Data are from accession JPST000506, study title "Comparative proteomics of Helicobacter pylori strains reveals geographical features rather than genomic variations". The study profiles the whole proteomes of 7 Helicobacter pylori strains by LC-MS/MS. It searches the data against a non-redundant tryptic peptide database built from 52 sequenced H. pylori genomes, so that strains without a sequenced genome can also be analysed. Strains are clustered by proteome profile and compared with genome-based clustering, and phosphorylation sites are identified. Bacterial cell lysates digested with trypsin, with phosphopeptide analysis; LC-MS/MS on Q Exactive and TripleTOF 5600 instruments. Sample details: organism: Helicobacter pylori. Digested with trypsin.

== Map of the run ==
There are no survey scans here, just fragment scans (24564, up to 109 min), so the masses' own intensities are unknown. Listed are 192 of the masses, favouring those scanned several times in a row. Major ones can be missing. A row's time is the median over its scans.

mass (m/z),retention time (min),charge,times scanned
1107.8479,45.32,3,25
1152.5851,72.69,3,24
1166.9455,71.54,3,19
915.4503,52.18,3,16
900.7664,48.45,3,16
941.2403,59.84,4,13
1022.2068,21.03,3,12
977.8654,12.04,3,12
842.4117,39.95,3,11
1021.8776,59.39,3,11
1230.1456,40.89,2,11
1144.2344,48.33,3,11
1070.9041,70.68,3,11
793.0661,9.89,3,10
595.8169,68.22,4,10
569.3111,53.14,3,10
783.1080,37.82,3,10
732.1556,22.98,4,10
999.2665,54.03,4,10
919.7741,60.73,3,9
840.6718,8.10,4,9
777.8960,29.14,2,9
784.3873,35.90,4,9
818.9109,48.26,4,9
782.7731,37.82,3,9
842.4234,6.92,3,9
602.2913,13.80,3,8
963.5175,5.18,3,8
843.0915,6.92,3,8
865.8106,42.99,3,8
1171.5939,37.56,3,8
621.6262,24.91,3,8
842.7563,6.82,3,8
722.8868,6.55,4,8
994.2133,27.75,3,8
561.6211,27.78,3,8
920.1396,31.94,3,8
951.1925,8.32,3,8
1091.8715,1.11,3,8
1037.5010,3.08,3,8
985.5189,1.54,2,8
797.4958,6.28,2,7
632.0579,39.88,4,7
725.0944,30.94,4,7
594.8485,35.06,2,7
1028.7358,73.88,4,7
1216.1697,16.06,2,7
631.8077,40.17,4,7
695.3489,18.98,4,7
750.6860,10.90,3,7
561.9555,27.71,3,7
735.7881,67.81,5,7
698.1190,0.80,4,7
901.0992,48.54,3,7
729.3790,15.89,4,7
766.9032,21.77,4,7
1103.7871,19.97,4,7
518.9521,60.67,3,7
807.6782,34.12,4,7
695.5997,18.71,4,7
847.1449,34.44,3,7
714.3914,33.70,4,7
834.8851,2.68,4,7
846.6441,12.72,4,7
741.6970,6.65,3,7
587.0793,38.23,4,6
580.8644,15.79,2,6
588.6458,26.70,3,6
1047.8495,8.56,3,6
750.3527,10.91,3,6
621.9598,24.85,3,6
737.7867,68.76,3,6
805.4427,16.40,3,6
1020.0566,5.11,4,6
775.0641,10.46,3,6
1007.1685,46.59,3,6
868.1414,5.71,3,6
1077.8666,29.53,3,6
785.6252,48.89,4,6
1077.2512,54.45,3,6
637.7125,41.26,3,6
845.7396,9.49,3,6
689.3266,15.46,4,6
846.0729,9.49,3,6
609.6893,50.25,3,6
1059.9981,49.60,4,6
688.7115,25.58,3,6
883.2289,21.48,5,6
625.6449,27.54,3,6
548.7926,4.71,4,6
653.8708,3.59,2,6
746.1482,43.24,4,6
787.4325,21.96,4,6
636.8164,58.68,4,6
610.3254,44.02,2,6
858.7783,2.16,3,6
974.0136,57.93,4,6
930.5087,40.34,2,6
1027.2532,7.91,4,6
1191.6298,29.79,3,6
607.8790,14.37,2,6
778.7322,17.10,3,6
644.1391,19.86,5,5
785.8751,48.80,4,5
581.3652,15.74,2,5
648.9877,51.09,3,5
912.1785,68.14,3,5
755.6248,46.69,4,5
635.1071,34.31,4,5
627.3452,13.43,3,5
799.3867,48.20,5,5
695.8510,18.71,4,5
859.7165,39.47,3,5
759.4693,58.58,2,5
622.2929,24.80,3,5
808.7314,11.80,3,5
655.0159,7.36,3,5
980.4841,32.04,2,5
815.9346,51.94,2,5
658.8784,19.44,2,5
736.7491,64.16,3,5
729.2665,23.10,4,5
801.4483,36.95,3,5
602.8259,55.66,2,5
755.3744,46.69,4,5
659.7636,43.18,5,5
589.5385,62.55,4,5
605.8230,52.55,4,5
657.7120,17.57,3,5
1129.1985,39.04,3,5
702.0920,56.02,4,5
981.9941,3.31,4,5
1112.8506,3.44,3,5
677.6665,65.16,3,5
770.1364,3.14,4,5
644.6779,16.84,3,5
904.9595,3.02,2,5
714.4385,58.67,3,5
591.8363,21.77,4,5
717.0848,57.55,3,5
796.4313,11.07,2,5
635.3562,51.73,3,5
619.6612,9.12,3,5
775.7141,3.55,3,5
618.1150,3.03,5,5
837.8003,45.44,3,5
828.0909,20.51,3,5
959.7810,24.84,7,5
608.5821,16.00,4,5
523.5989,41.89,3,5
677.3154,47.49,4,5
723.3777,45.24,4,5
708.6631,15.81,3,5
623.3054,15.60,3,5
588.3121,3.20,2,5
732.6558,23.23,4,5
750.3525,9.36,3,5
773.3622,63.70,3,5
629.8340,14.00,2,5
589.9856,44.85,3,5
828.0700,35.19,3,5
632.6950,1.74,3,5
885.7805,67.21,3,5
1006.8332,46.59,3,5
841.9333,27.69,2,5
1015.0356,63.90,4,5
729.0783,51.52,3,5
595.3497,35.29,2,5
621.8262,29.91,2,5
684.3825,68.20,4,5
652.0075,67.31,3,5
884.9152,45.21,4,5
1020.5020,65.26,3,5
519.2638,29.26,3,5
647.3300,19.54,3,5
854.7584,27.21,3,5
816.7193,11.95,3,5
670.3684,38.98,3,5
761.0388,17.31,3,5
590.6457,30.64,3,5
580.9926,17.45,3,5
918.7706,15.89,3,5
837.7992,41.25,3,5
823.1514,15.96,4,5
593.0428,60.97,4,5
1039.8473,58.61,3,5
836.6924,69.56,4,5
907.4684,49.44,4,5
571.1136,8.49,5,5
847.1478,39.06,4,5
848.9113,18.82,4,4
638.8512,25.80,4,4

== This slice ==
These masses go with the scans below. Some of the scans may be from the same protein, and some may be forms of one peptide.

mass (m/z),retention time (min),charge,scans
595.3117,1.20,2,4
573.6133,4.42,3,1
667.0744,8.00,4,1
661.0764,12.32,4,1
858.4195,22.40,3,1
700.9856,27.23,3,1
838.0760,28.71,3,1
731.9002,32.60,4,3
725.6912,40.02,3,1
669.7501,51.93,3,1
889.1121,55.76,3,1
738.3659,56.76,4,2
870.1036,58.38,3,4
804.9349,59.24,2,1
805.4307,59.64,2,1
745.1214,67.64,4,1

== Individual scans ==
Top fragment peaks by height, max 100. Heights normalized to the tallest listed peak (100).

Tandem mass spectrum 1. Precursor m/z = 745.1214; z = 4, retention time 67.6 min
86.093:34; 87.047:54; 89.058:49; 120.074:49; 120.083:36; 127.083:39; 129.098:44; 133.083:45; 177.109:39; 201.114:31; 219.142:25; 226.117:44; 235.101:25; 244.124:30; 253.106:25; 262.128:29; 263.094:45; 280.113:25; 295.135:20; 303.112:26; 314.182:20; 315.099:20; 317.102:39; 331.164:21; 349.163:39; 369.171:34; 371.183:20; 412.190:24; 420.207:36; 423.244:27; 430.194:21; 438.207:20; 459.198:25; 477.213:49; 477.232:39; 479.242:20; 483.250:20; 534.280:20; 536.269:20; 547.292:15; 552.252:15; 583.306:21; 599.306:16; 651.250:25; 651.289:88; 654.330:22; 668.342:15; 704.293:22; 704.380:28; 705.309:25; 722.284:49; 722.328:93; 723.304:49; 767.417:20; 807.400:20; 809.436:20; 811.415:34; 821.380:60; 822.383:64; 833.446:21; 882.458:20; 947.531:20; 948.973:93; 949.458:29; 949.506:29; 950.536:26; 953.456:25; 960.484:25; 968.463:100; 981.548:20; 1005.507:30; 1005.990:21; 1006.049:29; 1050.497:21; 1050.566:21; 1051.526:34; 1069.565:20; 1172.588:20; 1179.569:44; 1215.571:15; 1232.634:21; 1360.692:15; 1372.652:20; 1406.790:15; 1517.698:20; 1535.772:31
Peak labels:
968.463	y9
722.328	y7
948.973	b17++
651.289	y6
822.383	y8 13C
821.380	y8
120.083	Imm-F
1535.772	b14
1005.507	b18++
704.293	y7-H2O
430.194	y4-NH3
882.458	b16-H2O++
547.292	b10++
Proposed sequence: IDKPAAEPDRVVDEVFDLFVAM[Oxidation]GANDK
Reliability: 90%

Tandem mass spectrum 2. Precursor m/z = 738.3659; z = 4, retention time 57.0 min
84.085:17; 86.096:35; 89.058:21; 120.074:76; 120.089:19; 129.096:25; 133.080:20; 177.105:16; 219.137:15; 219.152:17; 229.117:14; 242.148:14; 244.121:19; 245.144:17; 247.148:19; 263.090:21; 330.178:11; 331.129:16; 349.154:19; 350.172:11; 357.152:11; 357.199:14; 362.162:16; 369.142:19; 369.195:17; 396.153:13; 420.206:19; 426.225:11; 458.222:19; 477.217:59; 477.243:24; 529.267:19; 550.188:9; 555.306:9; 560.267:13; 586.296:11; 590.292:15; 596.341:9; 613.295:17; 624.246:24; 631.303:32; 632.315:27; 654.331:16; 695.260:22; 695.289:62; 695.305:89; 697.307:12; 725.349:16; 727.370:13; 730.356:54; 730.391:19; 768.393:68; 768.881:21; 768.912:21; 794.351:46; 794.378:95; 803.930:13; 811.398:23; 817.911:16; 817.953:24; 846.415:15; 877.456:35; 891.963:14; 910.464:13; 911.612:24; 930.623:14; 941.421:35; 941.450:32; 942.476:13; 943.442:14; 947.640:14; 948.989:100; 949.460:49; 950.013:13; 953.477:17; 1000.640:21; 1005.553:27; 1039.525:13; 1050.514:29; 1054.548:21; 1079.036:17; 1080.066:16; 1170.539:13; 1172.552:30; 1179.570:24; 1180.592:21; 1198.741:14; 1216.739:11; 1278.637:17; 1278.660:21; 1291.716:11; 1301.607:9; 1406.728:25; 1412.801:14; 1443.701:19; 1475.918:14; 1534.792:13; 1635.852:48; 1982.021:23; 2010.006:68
Peak labels:
948.989	b17++
794.378	y8
695.305	y7
2010.006	b18
768.393	b14++
86.096	Imm-L/I
631.303	y7-CH4SO
941.450	y9
1406.728	b13
1982.021	a18
420.206	y4
1079.036	b19++
817.911	b15++
229.117	b2
560.267	y6-CH4SO
1291.716	b12
596.341	b6
Proposed sequence: IDKPAAEPDRVVDEVFDLFVAM[Oxidation]GASDK
Reliability: 90%

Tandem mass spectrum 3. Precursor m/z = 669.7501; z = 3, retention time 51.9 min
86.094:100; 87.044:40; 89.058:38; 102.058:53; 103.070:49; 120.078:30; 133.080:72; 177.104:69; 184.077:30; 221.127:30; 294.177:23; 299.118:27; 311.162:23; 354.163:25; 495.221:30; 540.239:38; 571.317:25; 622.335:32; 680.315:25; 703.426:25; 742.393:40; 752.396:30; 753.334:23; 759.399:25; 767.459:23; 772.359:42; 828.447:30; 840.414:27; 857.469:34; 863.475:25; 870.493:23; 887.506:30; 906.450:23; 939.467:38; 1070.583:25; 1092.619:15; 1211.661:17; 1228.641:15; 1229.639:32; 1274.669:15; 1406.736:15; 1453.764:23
Peak labels: no ion series assigned
Proposed sequence: no confident match

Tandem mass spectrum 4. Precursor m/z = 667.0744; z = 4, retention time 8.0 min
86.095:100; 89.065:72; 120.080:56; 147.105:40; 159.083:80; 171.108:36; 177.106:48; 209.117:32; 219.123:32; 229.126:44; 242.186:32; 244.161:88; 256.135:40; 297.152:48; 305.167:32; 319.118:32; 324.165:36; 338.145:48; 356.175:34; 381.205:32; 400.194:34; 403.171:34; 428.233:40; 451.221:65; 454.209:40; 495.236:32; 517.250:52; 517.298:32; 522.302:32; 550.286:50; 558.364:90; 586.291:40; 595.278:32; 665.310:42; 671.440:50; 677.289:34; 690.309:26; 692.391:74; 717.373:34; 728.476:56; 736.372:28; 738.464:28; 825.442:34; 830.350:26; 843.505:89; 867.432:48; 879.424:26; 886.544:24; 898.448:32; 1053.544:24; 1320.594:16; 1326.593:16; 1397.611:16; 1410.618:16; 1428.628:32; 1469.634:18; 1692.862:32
Peak labels: no ion series assigned
Proposed sequence: no reliable match

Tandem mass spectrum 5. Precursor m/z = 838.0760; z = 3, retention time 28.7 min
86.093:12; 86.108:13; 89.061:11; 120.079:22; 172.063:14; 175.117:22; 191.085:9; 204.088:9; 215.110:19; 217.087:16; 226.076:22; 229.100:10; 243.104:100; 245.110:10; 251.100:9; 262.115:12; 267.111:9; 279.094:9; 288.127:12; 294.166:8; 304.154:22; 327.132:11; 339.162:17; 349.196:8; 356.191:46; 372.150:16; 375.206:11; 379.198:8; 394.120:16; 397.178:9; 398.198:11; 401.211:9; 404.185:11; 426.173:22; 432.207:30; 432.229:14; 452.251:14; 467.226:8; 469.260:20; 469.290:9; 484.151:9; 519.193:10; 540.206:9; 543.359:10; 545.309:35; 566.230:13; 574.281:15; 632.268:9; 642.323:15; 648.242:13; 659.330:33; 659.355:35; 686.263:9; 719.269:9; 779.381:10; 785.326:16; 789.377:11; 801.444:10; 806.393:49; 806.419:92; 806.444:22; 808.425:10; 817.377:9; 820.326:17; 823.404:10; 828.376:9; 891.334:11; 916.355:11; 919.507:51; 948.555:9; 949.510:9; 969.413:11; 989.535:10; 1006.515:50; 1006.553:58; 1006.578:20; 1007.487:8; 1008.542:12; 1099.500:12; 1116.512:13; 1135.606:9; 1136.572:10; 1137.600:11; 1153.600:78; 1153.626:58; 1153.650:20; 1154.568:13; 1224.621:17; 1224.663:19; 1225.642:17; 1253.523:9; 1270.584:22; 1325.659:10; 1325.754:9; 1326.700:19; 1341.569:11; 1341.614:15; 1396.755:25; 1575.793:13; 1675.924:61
Peak labels:
243.104	b3
806.419	y6
1153.600	y9
919.507	y7
1006.515	y8
356.191	b4
545.309	y4
659.355	y5
1270.584	b13-H2O
120.079	Imm-F
175.117	y1
215.110	a3
1224.621	y10
339.162	b4-NH3
372.150	internal NGEA
642.323	y5-NH3
1341.614	b14-H2O
452.251	b5-NH3
432.229	y3
1116.512	b11
789.377	y6-NH3
375.206	internal LFN
1325.659	y11
1136.572	y9-NH3
1135.606	y9-H2O
Proposed sequence: NGALISMENGEATAFSLFNIQER
Reliability: 99%

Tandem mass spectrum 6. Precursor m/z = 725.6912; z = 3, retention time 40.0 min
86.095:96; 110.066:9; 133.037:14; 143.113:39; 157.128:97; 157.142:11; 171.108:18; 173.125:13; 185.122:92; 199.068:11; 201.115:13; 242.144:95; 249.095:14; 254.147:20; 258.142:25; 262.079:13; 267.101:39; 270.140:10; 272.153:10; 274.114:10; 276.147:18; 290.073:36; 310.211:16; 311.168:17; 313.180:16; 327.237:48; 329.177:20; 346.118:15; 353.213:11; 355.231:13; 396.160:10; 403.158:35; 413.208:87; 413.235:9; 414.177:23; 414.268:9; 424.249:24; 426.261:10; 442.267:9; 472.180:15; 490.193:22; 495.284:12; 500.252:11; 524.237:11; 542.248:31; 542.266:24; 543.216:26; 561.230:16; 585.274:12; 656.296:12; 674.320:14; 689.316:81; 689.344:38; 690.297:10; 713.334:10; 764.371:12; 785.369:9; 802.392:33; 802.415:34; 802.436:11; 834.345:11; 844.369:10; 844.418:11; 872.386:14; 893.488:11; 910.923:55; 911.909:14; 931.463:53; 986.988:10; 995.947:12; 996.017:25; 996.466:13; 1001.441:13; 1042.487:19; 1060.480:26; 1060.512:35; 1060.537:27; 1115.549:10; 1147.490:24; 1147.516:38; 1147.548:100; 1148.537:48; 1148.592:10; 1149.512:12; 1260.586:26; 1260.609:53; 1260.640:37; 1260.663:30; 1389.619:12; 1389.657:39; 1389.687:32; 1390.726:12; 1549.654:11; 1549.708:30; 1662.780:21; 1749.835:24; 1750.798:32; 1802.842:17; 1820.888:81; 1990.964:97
Peak labels:
1990.964	y17
86.095	Imm-L/I
413.208	y3
689.316	y5
910.923	y15++
1260.609	y10
931.463	y7
1389.657	y11
1147.516	y9
802.415	y6
1549.708	y12
1060.480	y8
258.142	y2-H2O
1749.835	y14
542.266	y4
414.177	internal FEH
1662.780	y13
1042.487	y8-H2O
1802.842	y15-H2O
355.231	b4
495.284	b6-H2O
524.237	y4-H2O
986.988	y17-H2O++
785.369	y6-NH3
Proposed sequence: ALGIASIC[Carbamidomethyl]ELSEEIFEHEK
Reliability: 50%
Alternative assignments: ALGIASLC[Carbamidomethyl]ELSEEIFEHEK (confidence 50%)
The sequence fits with Ile and with Leu.

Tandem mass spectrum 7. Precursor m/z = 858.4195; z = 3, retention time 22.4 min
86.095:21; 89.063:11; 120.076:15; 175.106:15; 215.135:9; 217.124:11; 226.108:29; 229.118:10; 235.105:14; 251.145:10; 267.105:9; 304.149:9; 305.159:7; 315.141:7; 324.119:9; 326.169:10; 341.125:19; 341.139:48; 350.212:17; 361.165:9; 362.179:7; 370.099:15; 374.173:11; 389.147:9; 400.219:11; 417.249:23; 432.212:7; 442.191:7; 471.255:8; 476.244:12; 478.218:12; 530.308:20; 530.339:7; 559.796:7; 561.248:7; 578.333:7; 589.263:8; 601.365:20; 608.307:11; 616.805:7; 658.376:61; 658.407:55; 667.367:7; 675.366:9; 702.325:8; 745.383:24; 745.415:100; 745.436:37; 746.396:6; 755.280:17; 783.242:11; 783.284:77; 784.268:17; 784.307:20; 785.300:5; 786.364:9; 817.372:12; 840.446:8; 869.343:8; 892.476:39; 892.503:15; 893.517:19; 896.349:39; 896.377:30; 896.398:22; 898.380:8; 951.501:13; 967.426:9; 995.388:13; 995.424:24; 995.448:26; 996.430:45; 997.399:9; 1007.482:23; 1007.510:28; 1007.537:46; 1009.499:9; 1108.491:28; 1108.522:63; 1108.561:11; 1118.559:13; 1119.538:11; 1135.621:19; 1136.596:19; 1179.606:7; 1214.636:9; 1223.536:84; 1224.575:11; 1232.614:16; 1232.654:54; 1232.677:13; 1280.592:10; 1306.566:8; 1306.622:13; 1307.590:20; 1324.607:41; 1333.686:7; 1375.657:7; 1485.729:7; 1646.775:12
Peak labels:
745.415	y7
658.376	y6
892.476	y8
1007.510	y9
417.249	y3
86.095	Imm-L/I
601.365	y5
1232.614	y11
1118.559	y10-NH3
400.219	y3-NH3
608.307	y11-NH3++
1214.636	y11-H2O
530.339	y4
616.805	y11++
1333.686	y12
Proposed sequence: C[Carbamidomethyl]EPFEHLVIDTPQDFSGAIIER
Reliability: 90%

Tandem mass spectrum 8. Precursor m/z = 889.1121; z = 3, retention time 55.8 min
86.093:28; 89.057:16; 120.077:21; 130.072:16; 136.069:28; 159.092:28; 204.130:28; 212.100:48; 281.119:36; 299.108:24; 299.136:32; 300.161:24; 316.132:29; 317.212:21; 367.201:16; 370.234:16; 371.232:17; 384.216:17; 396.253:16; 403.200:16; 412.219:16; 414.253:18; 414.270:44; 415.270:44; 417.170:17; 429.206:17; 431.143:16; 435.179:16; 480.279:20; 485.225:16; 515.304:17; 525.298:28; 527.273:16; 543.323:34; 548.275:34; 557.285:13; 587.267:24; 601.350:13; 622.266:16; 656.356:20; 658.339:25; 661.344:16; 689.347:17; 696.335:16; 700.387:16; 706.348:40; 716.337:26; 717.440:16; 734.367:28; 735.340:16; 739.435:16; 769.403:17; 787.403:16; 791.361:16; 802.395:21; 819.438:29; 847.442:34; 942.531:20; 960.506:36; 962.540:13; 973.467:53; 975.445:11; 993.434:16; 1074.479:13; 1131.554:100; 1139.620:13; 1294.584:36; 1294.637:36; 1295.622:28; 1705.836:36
Peak labels:
1131.554	y9
973.467	y7
414.270	y3
960.506	b8
1294.584	y10
1705.836	y14
543.323	y4
847.442	b7
299.136	internal PNS
819.438	a7
159.092	Imm-W
525.298	y4-H2O
716.337	b6-H2O
658.339	y5
417.170	b4-H2O
412.219	internal LPNS
435.179	b4
787.403	y19+++
Proposed sequence: FGTEWIILPNSLYGTWEDEPIK[Carbamidomethyl]
Reliability: 30%

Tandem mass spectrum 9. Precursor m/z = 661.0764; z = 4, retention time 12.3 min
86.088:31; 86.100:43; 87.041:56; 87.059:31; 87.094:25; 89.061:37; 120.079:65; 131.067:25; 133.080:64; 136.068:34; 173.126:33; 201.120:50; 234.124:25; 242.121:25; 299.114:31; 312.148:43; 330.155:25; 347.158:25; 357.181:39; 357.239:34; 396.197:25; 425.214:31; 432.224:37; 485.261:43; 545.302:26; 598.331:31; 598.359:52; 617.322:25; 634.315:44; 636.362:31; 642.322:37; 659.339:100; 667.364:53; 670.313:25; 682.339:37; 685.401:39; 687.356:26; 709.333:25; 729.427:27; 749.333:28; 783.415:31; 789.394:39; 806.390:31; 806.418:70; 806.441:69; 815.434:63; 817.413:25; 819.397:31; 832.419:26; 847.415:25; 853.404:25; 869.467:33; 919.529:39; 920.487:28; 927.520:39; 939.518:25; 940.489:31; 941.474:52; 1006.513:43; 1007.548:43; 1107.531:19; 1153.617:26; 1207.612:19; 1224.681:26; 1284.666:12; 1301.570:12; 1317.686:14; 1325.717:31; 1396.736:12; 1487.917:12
Relative to scan 5, this peptide measures about 129.07 Da heavier. Shared peaks include that scan's y3, y4, y6, y8 and y9.
Peak labels:
659.339	y5
806.418	y6
120.079	Imm-F
598.359	b6
1006.513	y8
357.181	internal N[Deamidated]GAL
685.401	b7
789.394	y6-NH3
642.322	y5-NH3
432.224	y3
545.302	y4
1153.617	y9
853.404	b17-NH3++
709.333	b14++
1207.612	y10-NH3
1396.736	y12
Proposed sequence: KN[Deamidated]GALISMENGEATAFSLFNIQER
Reliability: 80%

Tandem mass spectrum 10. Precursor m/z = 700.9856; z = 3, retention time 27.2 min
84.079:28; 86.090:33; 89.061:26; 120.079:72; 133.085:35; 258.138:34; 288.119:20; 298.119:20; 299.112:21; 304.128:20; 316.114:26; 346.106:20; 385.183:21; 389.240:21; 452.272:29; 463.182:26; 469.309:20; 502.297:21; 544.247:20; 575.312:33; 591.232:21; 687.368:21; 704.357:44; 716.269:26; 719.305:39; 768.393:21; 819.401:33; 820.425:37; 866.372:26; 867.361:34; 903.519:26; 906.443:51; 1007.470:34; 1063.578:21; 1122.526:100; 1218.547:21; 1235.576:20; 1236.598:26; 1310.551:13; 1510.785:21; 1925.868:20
Peak labels:
120.079	Imm-F
704.357	y5
719.305	b6
1007.470	y8
819.401	y6
575.312	y4
84.079	Imm-K-NH3
866.372	b7
316.114	b3
463.182	b4
389.240	y3
591.232	b5
1218.547	y10-NH3
288.119	a3
1235.576	y10
Proposed sequence: N[Deamidated]AEFQQFLDTSDEWIEK
Reliability: 95%

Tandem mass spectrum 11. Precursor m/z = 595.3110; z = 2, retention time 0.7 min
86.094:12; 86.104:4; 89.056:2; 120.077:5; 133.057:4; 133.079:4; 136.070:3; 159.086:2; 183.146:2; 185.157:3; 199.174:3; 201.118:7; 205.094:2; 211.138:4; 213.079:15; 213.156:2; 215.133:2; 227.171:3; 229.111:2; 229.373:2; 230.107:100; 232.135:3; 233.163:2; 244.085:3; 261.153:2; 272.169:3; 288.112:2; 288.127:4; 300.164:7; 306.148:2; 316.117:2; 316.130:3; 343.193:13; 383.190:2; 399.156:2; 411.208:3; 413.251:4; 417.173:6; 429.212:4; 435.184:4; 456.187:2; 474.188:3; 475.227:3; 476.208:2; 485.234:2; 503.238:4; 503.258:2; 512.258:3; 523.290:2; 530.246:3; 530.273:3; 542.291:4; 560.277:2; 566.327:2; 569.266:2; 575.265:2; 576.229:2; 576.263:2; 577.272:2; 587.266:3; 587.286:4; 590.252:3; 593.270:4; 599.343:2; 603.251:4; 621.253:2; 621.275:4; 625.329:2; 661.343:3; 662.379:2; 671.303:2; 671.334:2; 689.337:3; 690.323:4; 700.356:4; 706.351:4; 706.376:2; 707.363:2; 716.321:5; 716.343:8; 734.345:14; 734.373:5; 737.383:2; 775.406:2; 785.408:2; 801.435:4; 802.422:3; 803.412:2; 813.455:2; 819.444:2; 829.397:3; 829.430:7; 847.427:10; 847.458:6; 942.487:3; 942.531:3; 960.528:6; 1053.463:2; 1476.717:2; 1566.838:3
Peak labels:
230.107	y2
734.345	b6
343.193	y3
86.094	Imm-L/I
847.427	b7
716.343	b6-H2O
829.430	b7-H2O
417.173	b4-H2O
960.528	b8
120.077	Imm-F
621.275	b5
603.251	b5-H2O
706.351	a6
288.127	b3-H2O
435.184	b4
413.251	internal WII
429.212	internal EWI
593.270	a5
542.291	internal EWII
942.487	b8-H2O
306.148	b3
205.094	b2
Proposed sequence: FGTEWIILPN
Reliability: 99%

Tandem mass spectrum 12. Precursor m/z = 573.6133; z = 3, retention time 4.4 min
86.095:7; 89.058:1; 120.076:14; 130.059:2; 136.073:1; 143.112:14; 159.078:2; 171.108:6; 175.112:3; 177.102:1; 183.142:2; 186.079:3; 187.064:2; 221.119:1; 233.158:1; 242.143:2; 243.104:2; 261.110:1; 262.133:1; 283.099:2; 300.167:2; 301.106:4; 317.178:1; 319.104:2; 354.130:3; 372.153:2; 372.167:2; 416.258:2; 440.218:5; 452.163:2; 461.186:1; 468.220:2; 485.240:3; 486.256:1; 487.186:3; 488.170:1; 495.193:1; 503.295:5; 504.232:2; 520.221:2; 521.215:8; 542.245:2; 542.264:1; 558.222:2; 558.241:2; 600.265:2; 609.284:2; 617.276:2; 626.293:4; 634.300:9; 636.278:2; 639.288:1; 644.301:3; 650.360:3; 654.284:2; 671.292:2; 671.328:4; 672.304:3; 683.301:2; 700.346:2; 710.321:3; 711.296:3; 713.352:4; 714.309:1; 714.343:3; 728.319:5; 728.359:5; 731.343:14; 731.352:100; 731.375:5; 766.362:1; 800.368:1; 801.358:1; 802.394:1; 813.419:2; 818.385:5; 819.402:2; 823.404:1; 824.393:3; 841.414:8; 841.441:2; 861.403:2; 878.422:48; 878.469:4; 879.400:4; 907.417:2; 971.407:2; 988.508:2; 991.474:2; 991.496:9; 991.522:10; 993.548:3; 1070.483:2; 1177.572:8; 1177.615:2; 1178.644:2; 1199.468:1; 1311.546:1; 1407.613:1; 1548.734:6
Peak labels:
878.422	y7
991.522	y8
841.414	b8
86.095	Imm-L/I
728.319	b7
710.321	b7-H2O
487.186	b4
600.265	b5
861.403	y7-NH3
671.292	b6
542.264	b10++
823.404	b8-H2O
Proposed sequence: MAM[Oxidation]HLAGLIENPSYR
Reliability: 55%
Alternative assignments: M[Oxidation]AMHLAGLIENPSYR (confidence 30%)
These differ only in where the modification sits.

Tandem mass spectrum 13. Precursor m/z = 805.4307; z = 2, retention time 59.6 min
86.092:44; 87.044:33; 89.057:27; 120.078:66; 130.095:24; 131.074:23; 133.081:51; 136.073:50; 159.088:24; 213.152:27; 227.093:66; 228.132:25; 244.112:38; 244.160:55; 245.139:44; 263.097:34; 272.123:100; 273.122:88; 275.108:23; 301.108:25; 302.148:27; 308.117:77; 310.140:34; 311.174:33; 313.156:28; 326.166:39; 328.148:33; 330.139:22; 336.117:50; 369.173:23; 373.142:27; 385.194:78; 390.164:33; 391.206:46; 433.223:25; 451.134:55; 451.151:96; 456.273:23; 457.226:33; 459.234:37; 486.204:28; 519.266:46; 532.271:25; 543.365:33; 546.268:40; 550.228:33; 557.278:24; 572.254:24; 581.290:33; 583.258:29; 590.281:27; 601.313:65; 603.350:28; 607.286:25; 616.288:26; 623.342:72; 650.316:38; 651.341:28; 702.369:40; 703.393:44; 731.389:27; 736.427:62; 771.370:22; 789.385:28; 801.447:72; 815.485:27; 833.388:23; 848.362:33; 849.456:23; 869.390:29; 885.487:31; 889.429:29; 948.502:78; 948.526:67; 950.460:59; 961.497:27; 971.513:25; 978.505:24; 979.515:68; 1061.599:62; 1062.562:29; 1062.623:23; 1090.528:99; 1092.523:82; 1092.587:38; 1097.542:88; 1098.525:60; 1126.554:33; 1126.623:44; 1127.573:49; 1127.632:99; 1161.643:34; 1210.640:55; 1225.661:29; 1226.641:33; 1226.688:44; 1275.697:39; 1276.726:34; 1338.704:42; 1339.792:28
Peak labels:
272.123	b3
623.342	y5
979.515	y8
120.078	Imm-F
736.427	y6
1338.704	y11
1225.661	y10
961.497	y8-H2O
Proposed sequence: DGVLVFN[Deamidated]QISEFLK
Reliability: 20%
Alternative assignments: DGVLVFNQ[Deamidated]ISEFLK (confidence 5%)
These differ only in where the modification sits.

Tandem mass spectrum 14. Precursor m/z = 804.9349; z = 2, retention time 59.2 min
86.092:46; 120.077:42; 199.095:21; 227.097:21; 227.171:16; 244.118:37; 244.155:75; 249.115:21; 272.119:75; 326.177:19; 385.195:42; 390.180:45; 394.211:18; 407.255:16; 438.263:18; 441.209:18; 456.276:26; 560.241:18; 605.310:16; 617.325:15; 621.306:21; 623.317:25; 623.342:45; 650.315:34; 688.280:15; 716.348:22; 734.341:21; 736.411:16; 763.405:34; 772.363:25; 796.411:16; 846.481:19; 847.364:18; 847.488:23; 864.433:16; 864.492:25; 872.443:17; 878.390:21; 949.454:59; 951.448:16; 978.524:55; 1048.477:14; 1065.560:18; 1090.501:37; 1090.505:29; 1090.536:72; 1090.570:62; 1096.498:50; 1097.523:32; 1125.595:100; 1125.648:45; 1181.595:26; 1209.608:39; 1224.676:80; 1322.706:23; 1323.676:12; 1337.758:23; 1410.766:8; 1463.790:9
Peak labels:
1125.595	y9
1224.676	y10
272.119	b3
978.524	y8
390.180	internal FNQ
623.342	y5
864.492	y7
1337.758	y11
846.481	y7-H2O
736.411	y6
796.411	p-NH3++
Proposed sequence: DGVLVFNQISEFLK
Reliability: 99%

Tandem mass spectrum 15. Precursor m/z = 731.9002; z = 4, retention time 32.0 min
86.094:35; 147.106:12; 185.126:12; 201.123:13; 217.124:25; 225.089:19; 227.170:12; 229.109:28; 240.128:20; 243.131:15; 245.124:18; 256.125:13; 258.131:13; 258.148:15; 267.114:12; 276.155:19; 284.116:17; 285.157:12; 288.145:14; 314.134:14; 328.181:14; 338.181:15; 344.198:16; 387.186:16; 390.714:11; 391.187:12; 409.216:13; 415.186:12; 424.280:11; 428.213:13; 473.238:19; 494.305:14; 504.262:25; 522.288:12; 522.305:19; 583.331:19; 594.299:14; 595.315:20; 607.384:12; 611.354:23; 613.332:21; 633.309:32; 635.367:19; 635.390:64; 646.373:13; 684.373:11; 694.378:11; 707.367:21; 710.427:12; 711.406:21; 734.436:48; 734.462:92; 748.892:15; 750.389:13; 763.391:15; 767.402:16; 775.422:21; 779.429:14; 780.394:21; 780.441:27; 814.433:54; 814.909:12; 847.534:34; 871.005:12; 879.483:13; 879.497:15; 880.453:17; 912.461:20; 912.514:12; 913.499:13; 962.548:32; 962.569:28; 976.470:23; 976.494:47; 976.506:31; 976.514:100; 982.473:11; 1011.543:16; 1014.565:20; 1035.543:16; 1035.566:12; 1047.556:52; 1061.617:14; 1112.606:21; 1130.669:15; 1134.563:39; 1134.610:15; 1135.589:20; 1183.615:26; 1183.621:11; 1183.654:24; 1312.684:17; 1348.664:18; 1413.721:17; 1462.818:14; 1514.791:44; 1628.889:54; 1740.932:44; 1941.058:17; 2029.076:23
Peak labels: no ion series assigned
Proposed sequence: no peptide assigned
Part of the spectrum fits: SHIALLVLDVSAPFVELDEK (3+, m/z 732.40): y2 276.155, b3 338.181, b5 522.305, y5 633.309, b6 635.390, b9 962.569, y8 976.494, y10 1134.563, y12 1348.664

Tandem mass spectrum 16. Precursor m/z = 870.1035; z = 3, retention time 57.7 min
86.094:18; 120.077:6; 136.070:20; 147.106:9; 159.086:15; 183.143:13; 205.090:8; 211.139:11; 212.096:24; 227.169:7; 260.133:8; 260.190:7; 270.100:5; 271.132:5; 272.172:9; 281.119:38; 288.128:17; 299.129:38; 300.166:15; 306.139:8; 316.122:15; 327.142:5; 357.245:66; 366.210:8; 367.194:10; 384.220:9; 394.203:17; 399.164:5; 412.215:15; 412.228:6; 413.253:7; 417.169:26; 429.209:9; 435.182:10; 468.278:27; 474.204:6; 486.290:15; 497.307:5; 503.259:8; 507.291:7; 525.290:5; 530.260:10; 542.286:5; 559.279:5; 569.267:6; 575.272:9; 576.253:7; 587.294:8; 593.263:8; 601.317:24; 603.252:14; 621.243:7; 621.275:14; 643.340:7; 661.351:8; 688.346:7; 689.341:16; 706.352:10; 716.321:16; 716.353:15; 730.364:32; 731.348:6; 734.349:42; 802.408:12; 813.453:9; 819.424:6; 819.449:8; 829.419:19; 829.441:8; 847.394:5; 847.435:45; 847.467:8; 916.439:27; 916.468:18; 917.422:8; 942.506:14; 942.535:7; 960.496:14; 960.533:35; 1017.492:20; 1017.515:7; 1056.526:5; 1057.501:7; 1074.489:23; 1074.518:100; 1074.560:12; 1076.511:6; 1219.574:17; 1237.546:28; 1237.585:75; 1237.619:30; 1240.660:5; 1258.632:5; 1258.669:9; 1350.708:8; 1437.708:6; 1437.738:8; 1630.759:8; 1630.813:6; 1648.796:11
Relative to scan 11, this peptide measures about 1418.68 Da heavier. The peaks in common include scan 11's b4, b5, b6, b7 and b8. Moved by the same mass: scan 11's y2 to 1648.796 (y14 here).
Peak labels:
1074.518	y9
1237.585	y10
357.245	y3
847.435	b7
734.349	b6
960.533	b8
730.364	y6
468.278	y4-H2O
916.439	y7
417.169	b4-H2O
601.317	y5
1017.492	y8
829.419	b7-H2O
86.094	Imm-L/I
1219.574	y10-H2O
486.290	y4
716.353	b6-H2O
942.506	b8-H2O
621.275	b5
603.252	b5-H2O
1648.796	y14
706.352	a6
435.182	b4
530.260	internal TEWI
306.139	b3
1630.759	y14-H2O
413.253	internal WII
1057.501	y9-NH3
1437.708	y12
1240.660	b11-H2O
1258.632	b11
Proposed sequence: FGTEWIILPNSLYGTWEDEPIK
Reliability: 70%
Alternative assignments: FGTEWIILPNSLYGTWEDEPLK (confidence 25%)
The sequence fits with Ile and with Leu.

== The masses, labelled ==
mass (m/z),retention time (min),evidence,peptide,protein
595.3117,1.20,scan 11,FGTEWIILPN,"5'-nucleotidase, lipoprotein e(P4) family (A0ABD7CDB6)"
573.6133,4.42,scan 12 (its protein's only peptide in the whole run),MAM[Oxidation]HLAGLIENPSYR (site uncertain),dapA (rests on one peptide)
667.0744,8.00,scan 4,unassigned,-
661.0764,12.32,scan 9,KN[Deamidated]GALISMENGEATAFSLFNIQER (uncertain),"bipA, if the peptide is right"
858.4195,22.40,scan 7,C[Carbamidomethyl]EPFEHLVIDTPQDFSGAIIER,bipA
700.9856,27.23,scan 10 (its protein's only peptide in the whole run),N[Deamidated]AEFQQFLDTSDEWIEK,fabH (rests on one peptide)
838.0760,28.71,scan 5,NGALISMENGEATAFSLFNIQER,bipA
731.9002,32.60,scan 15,unassigned,-
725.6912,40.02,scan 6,ALGIASIC[Carbamidomethyl]ELSEEIFEHEK (I or L uncertain),NADH dehydrogenase (A0A4Y4WQZ7)
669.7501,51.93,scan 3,unassigned,-
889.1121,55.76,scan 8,FGTEWIILPNSLYGTWEDEPIK[Carbamidomethyl] (only a guess),"5'-nucleotidase, lipoprotein e(P4) family (A0ABD7CDB6), if the peptide is right"
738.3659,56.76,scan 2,IDKPAAEPDRVVDEVFDLFVAM[Oxidation]GASDK,bipA
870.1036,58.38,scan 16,FGTEWIILPNSLYGTWEDEPIK (I or L uncertain),"5'-nucleotidase, lipoprotein e(P4) family (A0ABD7CDB6)"
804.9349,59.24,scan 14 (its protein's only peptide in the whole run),DGVLVFNQISEFLK,site-specific DNA-methyltransferase (adenine-specific) (A0AAE5P0I7) (rests on one peptide)
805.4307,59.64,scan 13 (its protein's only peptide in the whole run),DGVLVFN[Deamidated]QISEFLK (only a guess),"site-specific DNA-methyltransferase (adenine-specific) (A0AAE5P0I7), if the peptide is right (rests on one peptide)"
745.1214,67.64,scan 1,IDKPAAEPDRVVDEVFDLFVAM[Oxidation]GANDK,a variant or close relative of bipA

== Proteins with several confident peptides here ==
- Scans 1, 2, 5 and 7: 4 peptides of Large ribosomal subunit assembly factor BipA (bipA, O25225) or of its close relatives. Scan 9 may belong here too.
- Scans 11 and 16: 2 peptides of 5'-nucleotidase, lipoprotein e(P4) family (HGK51_06145, A0ABD7CDB6). These scans cover residues 218-239 of its 245 residues. Scan 8 may belong here too.